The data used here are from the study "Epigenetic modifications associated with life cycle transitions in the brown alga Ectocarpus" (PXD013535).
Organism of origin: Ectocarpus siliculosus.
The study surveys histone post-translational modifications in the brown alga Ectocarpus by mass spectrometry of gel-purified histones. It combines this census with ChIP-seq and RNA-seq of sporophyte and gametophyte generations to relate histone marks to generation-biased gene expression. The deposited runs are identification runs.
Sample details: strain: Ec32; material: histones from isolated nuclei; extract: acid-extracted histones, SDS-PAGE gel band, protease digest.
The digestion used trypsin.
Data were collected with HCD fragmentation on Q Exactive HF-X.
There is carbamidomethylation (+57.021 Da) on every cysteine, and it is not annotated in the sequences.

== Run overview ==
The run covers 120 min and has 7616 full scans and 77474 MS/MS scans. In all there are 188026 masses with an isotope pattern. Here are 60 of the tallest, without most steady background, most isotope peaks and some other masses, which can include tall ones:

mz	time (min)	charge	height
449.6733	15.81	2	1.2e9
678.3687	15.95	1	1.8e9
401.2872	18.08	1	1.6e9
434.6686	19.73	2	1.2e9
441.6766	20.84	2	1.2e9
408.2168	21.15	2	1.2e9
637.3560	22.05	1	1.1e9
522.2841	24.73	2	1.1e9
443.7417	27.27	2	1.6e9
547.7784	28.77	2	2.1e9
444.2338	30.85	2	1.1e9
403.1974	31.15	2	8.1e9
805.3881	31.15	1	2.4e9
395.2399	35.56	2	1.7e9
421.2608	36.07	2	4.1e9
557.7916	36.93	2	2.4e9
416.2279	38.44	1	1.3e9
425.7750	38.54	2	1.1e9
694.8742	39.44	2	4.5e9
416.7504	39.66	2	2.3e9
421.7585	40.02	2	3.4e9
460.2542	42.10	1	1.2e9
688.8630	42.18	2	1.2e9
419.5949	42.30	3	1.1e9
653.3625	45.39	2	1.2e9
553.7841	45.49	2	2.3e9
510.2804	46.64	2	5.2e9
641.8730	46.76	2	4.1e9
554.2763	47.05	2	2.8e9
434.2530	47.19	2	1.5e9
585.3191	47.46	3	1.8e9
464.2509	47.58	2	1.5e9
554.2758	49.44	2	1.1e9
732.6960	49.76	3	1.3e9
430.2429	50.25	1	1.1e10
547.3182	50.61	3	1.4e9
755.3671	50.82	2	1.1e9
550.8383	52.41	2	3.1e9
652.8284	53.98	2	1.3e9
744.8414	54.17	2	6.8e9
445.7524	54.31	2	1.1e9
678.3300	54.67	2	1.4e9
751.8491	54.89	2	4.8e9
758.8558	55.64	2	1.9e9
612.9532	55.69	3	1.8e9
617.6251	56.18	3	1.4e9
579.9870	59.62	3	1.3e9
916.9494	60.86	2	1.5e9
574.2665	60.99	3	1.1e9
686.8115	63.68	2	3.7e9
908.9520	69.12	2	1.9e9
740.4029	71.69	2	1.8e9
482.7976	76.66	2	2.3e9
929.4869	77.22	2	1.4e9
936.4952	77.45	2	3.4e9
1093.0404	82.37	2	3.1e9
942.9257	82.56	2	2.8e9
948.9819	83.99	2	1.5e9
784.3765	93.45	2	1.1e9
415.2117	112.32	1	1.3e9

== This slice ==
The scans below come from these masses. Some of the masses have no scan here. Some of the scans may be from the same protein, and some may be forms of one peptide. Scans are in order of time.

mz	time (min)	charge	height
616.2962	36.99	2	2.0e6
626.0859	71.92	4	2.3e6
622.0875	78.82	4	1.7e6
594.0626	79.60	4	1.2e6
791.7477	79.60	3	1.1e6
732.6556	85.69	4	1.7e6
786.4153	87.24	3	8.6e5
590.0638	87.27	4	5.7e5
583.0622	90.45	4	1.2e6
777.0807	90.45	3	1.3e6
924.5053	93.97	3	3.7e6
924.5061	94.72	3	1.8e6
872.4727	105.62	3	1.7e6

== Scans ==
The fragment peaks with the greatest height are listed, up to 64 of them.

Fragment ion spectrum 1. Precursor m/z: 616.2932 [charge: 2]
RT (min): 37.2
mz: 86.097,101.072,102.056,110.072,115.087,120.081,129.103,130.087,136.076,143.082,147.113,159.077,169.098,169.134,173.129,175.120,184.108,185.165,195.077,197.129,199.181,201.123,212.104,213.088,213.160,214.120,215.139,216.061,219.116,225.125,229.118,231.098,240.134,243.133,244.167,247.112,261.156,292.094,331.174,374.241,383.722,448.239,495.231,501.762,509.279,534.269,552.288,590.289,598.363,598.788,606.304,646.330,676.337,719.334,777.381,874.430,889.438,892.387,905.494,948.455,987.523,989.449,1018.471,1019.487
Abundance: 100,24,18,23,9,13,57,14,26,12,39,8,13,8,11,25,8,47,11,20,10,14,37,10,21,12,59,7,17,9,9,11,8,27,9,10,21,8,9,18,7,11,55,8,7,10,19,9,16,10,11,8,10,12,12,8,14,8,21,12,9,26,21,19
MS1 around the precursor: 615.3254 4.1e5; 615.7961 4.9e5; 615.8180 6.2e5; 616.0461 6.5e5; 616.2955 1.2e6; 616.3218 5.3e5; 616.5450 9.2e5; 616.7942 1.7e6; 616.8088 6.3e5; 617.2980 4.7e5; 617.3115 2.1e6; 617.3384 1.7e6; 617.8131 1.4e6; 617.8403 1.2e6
Annotation: 86.097 (L/I immonium), 101.072 (Q immonium), 102.056 (E immonium), 110.072 (H immonium), 120.081 (F immonium), 129.103 (y1-H2O), 130.087 (y1-NH3), 147.113 (y1), 215.139 (a2), 225.125 (b2-H2O), 243.133 (b2), 495.231 (y8^2), 509.279 (y4), 646.330 (y5), 777.381 (y6), 892.387 (y7), 989.449 (y8)
Proposed sequence: LEPDMHSFQK
Estimated confidence: 99%
Source protein: Tic22-like (Esi_0371_0006, D7FZH1)

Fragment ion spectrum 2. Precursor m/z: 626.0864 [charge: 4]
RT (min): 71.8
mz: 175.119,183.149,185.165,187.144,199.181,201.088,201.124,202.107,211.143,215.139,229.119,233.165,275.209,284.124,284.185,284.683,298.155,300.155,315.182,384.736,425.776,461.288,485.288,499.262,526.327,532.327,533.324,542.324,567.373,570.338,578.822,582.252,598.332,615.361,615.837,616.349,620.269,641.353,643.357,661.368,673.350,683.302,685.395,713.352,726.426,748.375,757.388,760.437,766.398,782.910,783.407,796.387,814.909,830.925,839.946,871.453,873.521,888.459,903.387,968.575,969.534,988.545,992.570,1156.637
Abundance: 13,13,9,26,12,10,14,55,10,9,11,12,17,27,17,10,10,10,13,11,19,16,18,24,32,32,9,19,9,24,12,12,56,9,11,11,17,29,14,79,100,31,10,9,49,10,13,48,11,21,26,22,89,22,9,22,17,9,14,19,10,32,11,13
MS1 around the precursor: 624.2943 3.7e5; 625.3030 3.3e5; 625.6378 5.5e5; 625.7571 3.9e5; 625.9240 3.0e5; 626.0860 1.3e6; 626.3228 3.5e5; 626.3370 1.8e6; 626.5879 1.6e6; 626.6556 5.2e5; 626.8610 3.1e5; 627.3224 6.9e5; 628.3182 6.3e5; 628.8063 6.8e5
Annotation: 183.149 (PL-CO internal), 201.088 (EA internal), 201.124 (DL-CO internal), 211.143 (PL internal), 229.119 (DL internal), 275.209 (y2), 284.124 (DPA internal), 300.155 (ADL internal), 315.182 (WK internal), 461.288 (y3), 499.262 (b5), 532.327 (y4), 542.324 (b10^2), 570.338 (a6), 578.822 (y10^2), 598.332 (b6), 615.837 (b11^2), 643.357 (y5-H2O), 661.368 (y5), 673.350 (b12^2), 726.426 (b7), 760.437 (y6), 814.909 (b15^2), 830.925 (y14-H2O^2), 871.453 (b16^2), 873.521 (y7), 888.459 (y15^2), 988.545 (y8), 1156.637 (y10)
Proposed sequence: RDGGLVKPLFM(ox)DPADLVEAWKK
Estimated confidence: 99%
Source protein: Tic22-like (Esi_0371_0006, D7FZH1)

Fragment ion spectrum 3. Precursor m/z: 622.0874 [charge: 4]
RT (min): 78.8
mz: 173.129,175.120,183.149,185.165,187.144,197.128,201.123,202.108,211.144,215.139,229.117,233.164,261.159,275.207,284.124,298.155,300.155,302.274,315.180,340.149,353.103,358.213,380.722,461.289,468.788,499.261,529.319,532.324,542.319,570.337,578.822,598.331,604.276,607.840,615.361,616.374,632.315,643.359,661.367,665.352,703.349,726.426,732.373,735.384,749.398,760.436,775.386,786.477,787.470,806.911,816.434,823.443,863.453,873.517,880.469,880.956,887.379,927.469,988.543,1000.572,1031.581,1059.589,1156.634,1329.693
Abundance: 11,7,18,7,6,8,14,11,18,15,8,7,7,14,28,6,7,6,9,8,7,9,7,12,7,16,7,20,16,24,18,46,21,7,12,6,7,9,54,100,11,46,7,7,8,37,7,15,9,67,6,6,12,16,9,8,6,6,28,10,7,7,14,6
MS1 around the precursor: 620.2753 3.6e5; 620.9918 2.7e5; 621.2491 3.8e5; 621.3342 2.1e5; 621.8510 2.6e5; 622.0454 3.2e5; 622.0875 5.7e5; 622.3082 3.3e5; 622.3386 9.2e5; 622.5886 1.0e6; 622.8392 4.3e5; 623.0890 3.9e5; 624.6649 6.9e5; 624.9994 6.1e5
Compared with scan 2, this peptide measures about 16.00 Da lighter. The peaks in common include scan 2's y3, y4, y5, y6, y7, y8, y10 and y10^2. Moved by the same mass, divided by the ion's charge: scan 2's b11^2 to 607.840, b12^2 to 665.352, b15^2 to 806.911, b16^2 to 863.453.
Annotation: 183.149 (PL-CO internal), 201.123 (DL-CO internal), 211.144 (PL internal), 229.117 (DL internal), 233.164 (LF-CO internal), 261.159 (LF internal), 275.207 (y2), 284.124 (DPA internal), 300.155 (ADL internal), 315.180 (WK internal), 358.213 (PLF internal), 380.722 (y6^2), 461.289 (y3), 468.788 (b9^2), 499.261 (b5), 532.324 (y4), 542.319 (b10^2), 570.337 (a6), 578.822 (y10^2), 598.331 (b6), 604.276 (PLFMD internal), 607.840 (b11^2), 643.359 (y5-H2O), 661.367 (y5), 665.352 (b12^2), 726.426 (b7), 749.398 (b14^2), 760.436 (y6), 775.386 (y13^2), 806.911 (b15^2), 863.453 (b16^2), 873.517 (y7), 988.543 (y8), 1059.589 (y9), 1156.634 (y10), 1329.693 (b12)
Proposed sequence: RDGGLVKPLFMDPADLVEAWKK
Estimated confidence: 99%
Source protein: Tic22-like (Esi_0371_0006, D7FZH1)

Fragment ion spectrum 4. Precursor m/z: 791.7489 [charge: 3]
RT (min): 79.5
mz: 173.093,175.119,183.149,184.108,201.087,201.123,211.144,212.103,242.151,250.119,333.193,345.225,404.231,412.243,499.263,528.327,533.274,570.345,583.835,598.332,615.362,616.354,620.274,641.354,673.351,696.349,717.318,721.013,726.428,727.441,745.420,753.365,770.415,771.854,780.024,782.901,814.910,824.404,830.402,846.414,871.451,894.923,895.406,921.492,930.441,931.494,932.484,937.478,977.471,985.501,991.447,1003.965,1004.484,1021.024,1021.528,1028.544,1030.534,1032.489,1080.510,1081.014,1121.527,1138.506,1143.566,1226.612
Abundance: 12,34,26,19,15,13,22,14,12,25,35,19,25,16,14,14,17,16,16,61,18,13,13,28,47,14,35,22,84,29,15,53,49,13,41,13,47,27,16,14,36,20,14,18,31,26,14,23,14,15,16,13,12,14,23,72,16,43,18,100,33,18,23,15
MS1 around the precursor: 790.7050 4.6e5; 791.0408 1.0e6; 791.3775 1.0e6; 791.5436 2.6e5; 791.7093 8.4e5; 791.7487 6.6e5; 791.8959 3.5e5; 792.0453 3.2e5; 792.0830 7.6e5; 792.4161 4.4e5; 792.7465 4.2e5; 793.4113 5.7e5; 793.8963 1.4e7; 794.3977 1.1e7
Relative to scan 2, the neutral mass is about 128.09 Da lighter. Recurring here: scan 2's b5, b6, b7, b12^2, b15^2 and b16^2. Moved by the same mass: scan 2's y3 to 333.193 (y2 here), y4 to 404.231 (y3 here), y5 to 533.274 (y4 here), y7 to 745.420 (y6 here), y10 to 1028.544 (y9 here).
Annotation: 333.193 (y2), 404.231 (y3), 412.243 (b8^2), 499.263 (b5), 533.274 (y4), 598.332 (b6), 620.274 (PLFM(ox)D internal), 673.351 (b12^2), 726.428 (b7), 745.420 (y6), 770.415 (parent-CH4SO^3), 814.910 (b15^2), 824.404 (y14^2), 871.451 (b16^2), 931.494 (y8), 985.501 (b18^2), 1021.024 (b19^2), 1021.528 (b19^2 M+1), 1028.544 (y9), 1143.566 (y10), 1226.612 (y11-CH4SO)
Proposed sequence: RDGGLVKPLFM(ox)DPADLVEAWK
Estimated confidence: 99%
Source protein: Tic22-like (Esi_0371_0006, D7FZH1)

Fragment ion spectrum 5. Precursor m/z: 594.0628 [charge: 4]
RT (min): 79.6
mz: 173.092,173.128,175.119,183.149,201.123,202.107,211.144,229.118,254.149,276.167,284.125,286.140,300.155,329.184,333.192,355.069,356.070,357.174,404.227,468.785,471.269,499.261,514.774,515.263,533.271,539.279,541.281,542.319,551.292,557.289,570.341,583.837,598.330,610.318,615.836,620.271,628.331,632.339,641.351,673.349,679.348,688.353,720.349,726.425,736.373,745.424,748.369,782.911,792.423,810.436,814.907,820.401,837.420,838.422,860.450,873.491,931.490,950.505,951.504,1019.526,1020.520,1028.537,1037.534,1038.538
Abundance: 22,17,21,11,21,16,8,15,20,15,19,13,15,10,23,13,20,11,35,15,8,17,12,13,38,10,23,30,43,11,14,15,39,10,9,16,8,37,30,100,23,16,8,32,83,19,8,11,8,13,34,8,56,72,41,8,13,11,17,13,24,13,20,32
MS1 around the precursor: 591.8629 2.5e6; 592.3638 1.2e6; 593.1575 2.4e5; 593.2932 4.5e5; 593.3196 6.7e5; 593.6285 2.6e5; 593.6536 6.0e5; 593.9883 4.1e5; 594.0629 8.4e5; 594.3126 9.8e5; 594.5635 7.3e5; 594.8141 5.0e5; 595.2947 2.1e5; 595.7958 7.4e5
Same neutral mass as scan 4, at another charge and at about the same time. The peaks in common include scan 4's b12^2, b15^2, y2, y3, y4, y6, y8 and y9.
Annotation: 284.125 (DPA internal), 300.155 (ADL internal), 333.192 (y2), 404.227 (y3), 468.785 (b9^2), 471.269 (a5), 499.261 (b5), 514.774 (y9^2), 515.263 (y4-H2O), 533.271 (y4), 542.319 (b10^2), 598.330 (b6), 615.836 (b11^2), 620.271 (PLFM(ox)D internal), 632.339 (y5), 673.349 (b12^2), 726.425 (b7), 745.424 (y6), 814.907 (b15^2), 860.450 (y7), 931.490 (y8), 1028.537 (y9)
Proposed sequence: RDGGLVKPLFM(ox)DPADLVEAWK
Estimated confidence: 99%
Source protein: Tic22-like (Esi_0371_0006, D7FZH1)

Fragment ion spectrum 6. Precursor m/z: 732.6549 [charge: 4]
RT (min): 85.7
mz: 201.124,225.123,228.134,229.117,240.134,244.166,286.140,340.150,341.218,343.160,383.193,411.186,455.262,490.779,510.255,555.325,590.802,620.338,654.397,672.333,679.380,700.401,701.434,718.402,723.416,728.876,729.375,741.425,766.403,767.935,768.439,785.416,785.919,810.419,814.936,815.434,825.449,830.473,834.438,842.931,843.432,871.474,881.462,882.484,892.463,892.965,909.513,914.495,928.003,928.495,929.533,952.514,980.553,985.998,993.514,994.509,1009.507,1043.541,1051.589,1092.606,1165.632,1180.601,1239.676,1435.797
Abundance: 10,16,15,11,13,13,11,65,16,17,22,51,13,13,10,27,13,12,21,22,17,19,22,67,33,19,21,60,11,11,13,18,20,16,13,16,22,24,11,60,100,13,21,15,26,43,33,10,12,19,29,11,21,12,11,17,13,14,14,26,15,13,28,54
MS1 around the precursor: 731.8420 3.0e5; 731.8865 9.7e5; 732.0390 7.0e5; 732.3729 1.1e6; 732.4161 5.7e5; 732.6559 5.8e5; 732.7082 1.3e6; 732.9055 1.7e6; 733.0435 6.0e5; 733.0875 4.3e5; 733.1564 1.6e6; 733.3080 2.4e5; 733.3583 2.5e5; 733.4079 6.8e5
Annotation: 240.134 (PAA internal), 286.140 (GLD internal), 343.160 (NID internal), 455.262 (b9^2), 490.779 (b10^2), 555.325 (b5), 620.338 (y10^2), 654.397 (b6), 701.434 (y6), 718.402 (y12^2), 723.416 (b7-H2O), 741.425 (b7), 767.935 (y13^2), 768.439 (y13^2 M+1), 825.449 (y14^2), 830.473 (y7), 909.513 (b9), 929.533 (y8), 980.553 (b10), 1051.589 (b11), 1092.606 (y9), 1165.632 (b12), 1239.676 (y10), 1435.797 (y12)
Proposed sequence: RLGLDVSPAAANIDVPVFYVEGLEVKR
Estimated confidence: 99%
Source protein: Tic22-like (Esi_0371_0006, D7FZH1)

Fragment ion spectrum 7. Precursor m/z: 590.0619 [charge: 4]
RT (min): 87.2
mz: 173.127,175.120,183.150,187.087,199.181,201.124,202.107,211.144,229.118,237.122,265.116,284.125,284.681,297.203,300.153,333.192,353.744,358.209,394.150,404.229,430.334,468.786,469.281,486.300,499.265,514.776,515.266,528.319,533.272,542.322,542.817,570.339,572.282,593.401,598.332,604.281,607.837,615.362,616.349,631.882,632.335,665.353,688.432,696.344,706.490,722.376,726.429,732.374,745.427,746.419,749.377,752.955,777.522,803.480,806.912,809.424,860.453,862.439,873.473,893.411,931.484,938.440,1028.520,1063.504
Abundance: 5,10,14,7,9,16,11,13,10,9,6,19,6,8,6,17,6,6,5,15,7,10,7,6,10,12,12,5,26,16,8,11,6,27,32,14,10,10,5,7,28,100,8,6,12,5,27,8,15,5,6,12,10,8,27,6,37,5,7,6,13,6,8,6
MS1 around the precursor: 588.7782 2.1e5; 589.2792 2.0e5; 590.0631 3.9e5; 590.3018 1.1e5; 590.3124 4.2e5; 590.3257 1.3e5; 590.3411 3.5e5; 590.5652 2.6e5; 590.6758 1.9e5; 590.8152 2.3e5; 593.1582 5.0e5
Relative to scan 5, this peptide measures about 16.00 Da lighter. The peaks in common include that scan's y2, y3, y4, y5, y6, y7, y8 and y9^2. Moved by the same mass, divided by the ion's charge: that scan's b11^2 to 607.837, b12^2 to 665.353, b15^2 to 806.912.
Annotation: 183.150 (PL-CO internal), 201.124 (DL-CO internal), 211.144 (PL internal), 229.118 (DL internal), 284.125 (DPA internal), 300.153 (ADL internal), 333.192 (y2), 404.229 (y3), 468.786 (b9^2), 499.265 (b5), 514.776 (y9^2), 515.266 (y4-H2O), 533.272 (y4), 542.322 (b10^2), 570.339 (a6), 572.282 (y10^2), 598.332 (b6), 604.281 (PLFMD internal), 607.837 (b11^2), 632.335 (y5), 665.353 (b12^2), 726.429 (b7), 745.427 (y6), 806.912 (b15^2), 860.453 (y7), 931.484 (y8)
Proposed sequence: RDGGLVKPLFMDPADLVEAWK
Estimated confidence: 99%
Source protein: Tic22-like (Esi_0371_0006, D7FZH1)

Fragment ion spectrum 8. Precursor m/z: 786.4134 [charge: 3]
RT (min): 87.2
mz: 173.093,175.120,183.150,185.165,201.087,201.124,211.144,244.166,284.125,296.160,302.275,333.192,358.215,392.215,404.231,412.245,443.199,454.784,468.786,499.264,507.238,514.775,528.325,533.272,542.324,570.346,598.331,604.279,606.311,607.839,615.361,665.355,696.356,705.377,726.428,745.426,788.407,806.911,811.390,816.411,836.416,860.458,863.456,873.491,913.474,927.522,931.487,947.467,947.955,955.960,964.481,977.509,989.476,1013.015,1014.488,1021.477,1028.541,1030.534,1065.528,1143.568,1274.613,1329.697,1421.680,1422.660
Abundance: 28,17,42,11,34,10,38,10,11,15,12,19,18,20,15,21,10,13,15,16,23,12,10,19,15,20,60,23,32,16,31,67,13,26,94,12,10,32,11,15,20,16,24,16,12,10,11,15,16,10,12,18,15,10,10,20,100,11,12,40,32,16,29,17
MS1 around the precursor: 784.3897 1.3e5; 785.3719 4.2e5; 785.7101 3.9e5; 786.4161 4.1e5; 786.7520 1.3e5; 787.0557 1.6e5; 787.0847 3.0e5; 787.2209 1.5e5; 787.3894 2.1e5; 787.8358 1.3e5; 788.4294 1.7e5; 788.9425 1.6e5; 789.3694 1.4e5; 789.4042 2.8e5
Same neutral mass as scan 7, in a different charge state and at about the same time. Shared peaks include that scan's b15^2, y2, y3, y4, y6, y7, y8 and y9^2.
Annotation: 183.150 (PL-CO internal), 211.144 (PL internal), 284.125 (DPA internal), 333.192 (y2), 358.215 (PLF internal), 404.231 (y3), 412.245 (b8^2), 468.786 (b9^2), 499.264 (b5), 514.775 (y9^2), 533.272 (y4), 542.324 (b10^2), 598.331 (b6), 604.279 (PLFMD internal), 607.839 (b11^2), 665.355 (b12^2), 726.428 (b7), 745.426 (y6), 806.911 (b15^2), 816.411 (y14^2), 860.458 (y7), 863.456 (b16^2), 913.474 (y8-H2O), 931.487 (y8), 977.509 (b18^2), 1028.541 (y9), 1143.568 (y10), 1274.613 (y11), 1329.697 (b12), 1421.680 (y12)
Proposed sequence: RDGGLVKPLFMDPADLVEAWK
Estimated confidence: 99%
Source protein: Tic22-like (Esi_0371_0006, D7FZH1)
Probably mixed in: EALM(ox)TTVHAM(ox)TATQMVVDGTSK/3 at m/z 785.37, with 201.087 (b2), 392.215 (y4), 507.238 (y5), 606.311 (y6), 705.377 (y7), 836.416 (y8), 964.481 (y9), 1065.528 (y10)

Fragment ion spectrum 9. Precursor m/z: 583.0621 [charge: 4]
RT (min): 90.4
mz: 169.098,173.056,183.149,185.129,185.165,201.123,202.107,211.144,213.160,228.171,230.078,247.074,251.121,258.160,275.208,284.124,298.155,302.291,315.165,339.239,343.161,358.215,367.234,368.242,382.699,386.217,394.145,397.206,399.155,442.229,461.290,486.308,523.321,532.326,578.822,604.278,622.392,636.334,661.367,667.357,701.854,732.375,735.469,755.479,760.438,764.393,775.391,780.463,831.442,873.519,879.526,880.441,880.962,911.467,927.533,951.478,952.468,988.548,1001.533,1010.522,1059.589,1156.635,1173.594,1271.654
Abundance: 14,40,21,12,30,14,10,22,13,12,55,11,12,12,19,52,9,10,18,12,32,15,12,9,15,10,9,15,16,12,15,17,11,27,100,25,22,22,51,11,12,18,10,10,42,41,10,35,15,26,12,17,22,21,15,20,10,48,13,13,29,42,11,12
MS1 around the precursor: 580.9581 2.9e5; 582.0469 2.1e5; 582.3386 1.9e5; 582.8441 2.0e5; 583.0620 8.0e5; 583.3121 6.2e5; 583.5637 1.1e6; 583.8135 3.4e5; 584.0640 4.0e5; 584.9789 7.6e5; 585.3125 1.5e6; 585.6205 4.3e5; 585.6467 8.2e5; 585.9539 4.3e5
Against scan 3, this peptide measures about 156.10 Da lighter. Shared peaks include scan 3's y5, y6, y7, y8, y9, y10, y10^2 and y13^2. Moved by the same mass: that scan's b5 to 343.161 (b4 here), b6 to 442.229 (b5 here), b12 to 1173.594 (b11 here).
Annotation: 169.098 (PA internal), 173.056 (b2), 183.149 (PL-CO internal), 185.165 (LV-CO internal), 211.144 (PL internal), 213.160 (LV internal), 228.171 (VK internal), 230.078 (b3), 247.074 (MD internal), 275.208 (y2), 284.124 (DPA internal), 315.165 (a4), 339.239 (KPL internal), 343.161 (b4), 358.215 (PLF internal), 386.217 (y10^3), 394.145 (FMD internal), 397.206 (PADL internal), 442.229 (b5), 461.290 (y3), 486.308 (KPLF internal), 532.326 (y4), 578.822 (y10^2), 604.278 (PLFMD internal), 636.334 (y11^2), 661.367 (y5), 701.854 (y12^2), 760.438 (y6), 775.391 (y13^2), 780.463 (b8), 873.519 (y7), 927.533 (b9), 988.548 (y8), 1059.589 (y9), 1156.635 (y10), 1173.594 (b11), 1271.654 (y11)
Proposed sequence: DGGLVKPLFMDPADLVEAWKK
Estimated confidence: 99%
Source protein: Tic22-like (Esi_0371_0006, D7FZH1)

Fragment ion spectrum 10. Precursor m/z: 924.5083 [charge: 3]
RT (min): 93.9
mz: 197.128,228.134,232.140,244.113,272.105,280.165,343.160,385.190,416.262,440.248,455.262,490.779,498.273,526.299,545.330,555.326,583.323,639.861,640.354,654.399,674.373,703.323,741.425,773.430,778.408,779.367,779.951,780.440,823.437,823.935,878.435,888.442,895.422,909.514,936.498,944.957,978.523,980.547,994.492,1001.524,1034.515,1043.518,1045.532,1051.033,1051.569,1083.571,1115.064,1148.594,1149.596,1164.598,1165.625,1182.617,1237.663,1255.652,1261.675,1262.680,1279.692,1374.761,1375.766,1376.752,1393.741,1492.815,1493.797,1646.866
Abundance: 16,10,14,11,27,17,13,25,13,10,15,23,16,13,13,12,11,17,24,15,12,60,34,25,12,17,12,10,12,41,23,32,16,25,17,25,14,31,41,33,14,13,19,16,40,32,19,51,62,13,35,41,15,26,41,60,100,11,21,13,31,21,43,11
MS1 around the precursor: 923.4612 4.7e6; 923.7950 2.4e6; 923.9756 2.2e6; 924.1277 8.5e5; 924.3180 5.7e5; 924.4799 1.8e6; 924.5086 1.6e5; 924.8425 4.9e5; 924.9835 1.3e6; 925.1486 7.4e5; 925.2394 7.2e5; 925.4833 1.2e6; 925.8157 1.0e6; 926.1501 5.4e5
Compared with scan 6, this peptide measures about 156.09 Da lighter. Recurring here: scan 6's b5, b6, b7, b9, b9^2, b10, b10^2 and b12. Moved by the same mass: scan 6's y7 to 674.373 (y6 here), y8 to 773.430 (y7 here), y9 to 936.498 (y8 here), y10 to 1083.571 (y9 here), y12 to 1279.692 (y11 here).
Annotation: 197.128 (VP internal), 228.134 (NI internal), 343.160 (NID internal), 455.262 (b9^2), 490.779 (b10^2), 526.299 (b11^2), 545.330 (y5), 555.326 (b5), 583.323 (b12^2), 639.861 (b13^2), 640.354 (y11^2), 654.399 (b6), 674.373 (y6), 741.425 (b7), 773.430 (y7), 909.514 (b9), 936.498 (y8), 980.547 (b10), 1051.033 (y20-NH3^2), 1083.571 (y9), 1148.594 (b12-NH3), 1149.596 (b12-NH3 M+1), 1165.625 (b12), 1261.675 (b13-NH3), 1262.680 (y11-NH3), 1279.692 (y11), 1393.741 (b14), 1492.815 (b15), 1493.797 (y13)
Proposed sequence: RLGLDVSPAAANIDVPVFYVEGLEVK
Estimated confidence: 99%
Source protein: Tic22-like (Esi_0371_0006, D7FZH1)

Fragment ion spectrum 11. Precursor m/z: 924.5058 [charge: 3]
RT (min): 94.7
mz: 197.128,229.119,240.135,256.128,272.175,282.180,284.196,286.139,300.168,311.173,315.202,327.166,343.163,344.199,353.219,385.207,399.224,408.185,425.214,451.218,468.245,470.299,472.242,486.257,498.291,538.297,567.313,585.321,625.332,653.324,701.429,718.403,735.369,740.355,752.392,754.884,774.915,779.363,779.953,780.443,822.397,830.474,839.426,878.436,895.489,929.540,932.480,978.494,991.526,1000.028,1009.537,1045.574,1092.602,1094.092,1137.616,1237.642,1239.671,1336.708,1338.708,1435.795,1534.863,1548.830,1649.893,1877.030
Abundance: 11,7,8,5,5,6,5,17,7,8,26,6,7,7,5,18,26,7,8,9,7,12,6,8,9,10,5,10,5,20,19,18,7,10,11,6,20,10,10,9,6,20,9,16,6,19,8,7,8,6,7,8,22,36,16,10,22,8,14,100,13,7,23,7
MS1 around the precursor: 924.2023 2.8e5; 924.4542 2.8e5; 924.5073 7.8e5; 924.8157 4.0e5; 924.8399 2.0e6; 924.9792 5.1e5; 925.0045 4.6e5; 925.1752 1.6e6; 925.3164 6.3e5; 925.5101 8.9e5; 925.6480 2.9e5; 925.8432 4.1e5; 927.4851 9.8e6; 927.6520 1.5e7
Compared with scan 6, this peptide measures about 156.09 Da lighter. Recurring here: that scan's y6, y7, y8, y9, y10, y12 and y12^2. Moved by the same mass: scan 6's b5 to 399.224 (b4 here), b6 to 498.291 (b5 here), b7 to 585.321 (b6 here), b11 to 895.489 (b10 here), b12 to 1009.537 (b11 here).
Annotation: 197.128 (VP internal), 229.119 (LD internal), 240.135 (PAA internal), 256.128 (SPA internal), 284.196 (b3), 286.139 (GLD internal), 311.173 (PAAA internal), 327.166 (SPAA internal), 343.163 (NID internal), 344.199 (PVF internal), 385.207 (GLDV internal), 399.224 (b4), 425.214 (PAAAN internal), 470.299 (a5), 498.291 (b5), 538.297 (y9-NH3^2), 567.313 (b6-H2O), 585.321 (b6), 701.429 (y6), 718.403 (y12^2), 735.369 (PVFYVE internal), 830.474 (y7), 895.489 (b10), 929.540 (y8), 991.526 (b11-H2O), 1009.537 (b11), 1045.574 (y19^2), 1092.602 (y9), 1094.092 (y20^2), 1137.616 (y21^2), 1237.642 (b13), 1239.671 (y10), 1336.708 (b14), 1435.795 (y12), 1534.863 (y13), 1649.893 (y14), 1877.030 (y16)
Proposed sequence: LGLDVSPAAANIDVPVFYVEGLEVKR
Estimated confidence: 99%
Source protein: Tic22-like (Esi_0371_0006, D7FZH1)

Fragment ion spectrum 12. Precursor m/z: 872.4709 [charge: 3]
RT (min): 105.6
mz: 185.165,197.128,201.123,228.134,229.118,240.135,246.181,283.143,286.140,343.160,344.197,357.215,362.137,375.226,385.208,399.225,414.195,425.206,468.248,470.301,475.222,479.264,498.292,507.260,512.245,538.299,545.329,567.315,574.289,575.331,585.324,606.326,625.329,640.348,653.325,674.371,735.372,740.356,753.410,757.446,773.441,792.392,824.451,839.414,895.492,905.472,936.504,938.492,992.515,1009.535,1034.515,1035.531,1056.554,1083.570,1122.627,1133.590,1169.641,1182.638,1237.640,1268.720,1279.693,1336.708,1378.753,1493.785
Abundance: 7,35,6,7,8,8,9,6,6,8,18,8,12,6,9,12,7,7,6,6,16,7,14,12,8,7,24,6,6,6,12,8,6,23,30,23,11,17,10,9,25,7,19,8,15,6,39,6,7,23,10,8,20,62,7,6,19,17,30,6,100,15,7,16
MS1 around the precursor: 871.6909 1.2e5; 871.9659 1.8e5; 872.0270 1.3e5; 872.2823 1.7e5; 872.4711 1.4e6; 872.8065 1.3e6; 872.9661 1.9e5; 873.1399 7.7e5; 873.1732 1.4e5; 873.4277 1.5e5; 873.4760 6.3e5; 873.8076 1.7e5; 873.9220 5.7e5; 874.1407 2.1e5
Relative to scan 11, this peptide measures about 156.10 Da lighter. The peaks in common include that scan's b4, b5, b6, b10, b11, b13 and b14. Moved by the same mass: that scan's y6 to 545.329 (y5 here), y7 to 674.371 (y6 here), y8 to 773.441 (y7 here), y9 to 936.504 (y8 here), y10 to 1083.570 (y9 here).
Annotation: 197.128 (VP internal), 201.123 (LD-CO internal), 228.134 (NI internal), 229.118 (LD internal), 240.135 (PAA internal), 246.181 (y2), 286.140 (GLD internal), 343.160 (NID internal), 344.197 (PVF internal), 357.215 (y3-H2O), 375.226 (y3), 385.208 (GLDV internal), 399.225 (b4), 414.195 (ANID internal), 470.301 (y4-H2O), 498.292 (b5), 507.260 (PVFY internal), 538.299 (PAAANI internal), 545.329 (y5), 567.315 (b6-H2O), 585.324 (b6), 606.326 (PVFYV internal), 640.348 (y11^2), 674.371 (y6), 735.372 (PVFYVE internal), 753.410 (b8), 773.441 (y7), 824.451 (b9), 895.492 (b10), 936.504 (y8), 992.515 (b11-NH3), 1009.535 (b11), 1083.570 (y9), 1182.638 (y10), 1237.640 (b13), 1279.693 (y11), 1336.708 (b14), 1378.753 (y12), 1493.785 (y13)
Proposed sequence: LGLDVSPAAANIDVPVFYVEGLEVK
Estimated confidence: 99%
Source protein: Tic22-like (Esi_0371_0006, D7FZH1)

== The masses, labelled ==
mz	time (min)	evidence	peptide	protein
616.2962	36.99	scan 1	LEPDMHSFQK	Tic22-like (D7FZH1)
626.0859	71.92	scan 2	RDGGLVKPLFM(ox)DPADLVEAWKK	Tic22-like (D7FZH1)
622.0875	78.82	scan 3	RDGGLVKPLFMDPADLVEAWKK	Tic22-like (D7FZH1)
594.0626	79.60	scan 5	RDGGLVKPLFM(ox)DPADLVEAWK	Tic22-like (D7FZH1)
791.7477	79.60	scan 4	RDGGLVKPLFM(ox)DPADLVEAWK	Tic22-like (D7FZH1)
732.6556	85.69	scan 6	RLGLDVSPAAANIDVPVFYVEGLEVKR	Tic22-like (D7FZH1)
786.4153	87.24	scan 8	RDGGLVKPLFMDPADLVEAWK	Tic22-like (D7FZH1)
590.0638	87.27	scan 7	RDGGLVKPLFMDPADLVEAWK	Tic22-like (D7FZH1)
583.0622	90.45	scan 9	DGGLVKPLFMDPADLVEAWKK	Tic22-like (D7FZH1)
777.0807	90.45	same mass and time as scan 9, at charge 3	DGGLVKPLFMDPADLVEAWKK	Tic22-like (D7FZH1)
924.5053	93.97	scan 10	RLGLDVSPAAANIDVPVFYVEGLEVK	Tic22-like (D7FZH1)
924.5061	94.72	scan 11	LGLDVSPAAANIDVPVFYVEGLEVKR	Tic22-like (D7FZH1)
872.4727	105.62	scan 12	LGLDVSPAAANIDVPVFYVEGLEVK	Tic22-like (D7FZH1)

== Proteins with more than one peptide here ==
- Scans 1, 2, 3, 4, 5, 6, 7, 8, 9, 10, 11 and 12: 8 peptides of Tic22-like (Esi_0371_0006, D7FZH1). These scans cover residues 262-271 and 274-321 of its 389 residues.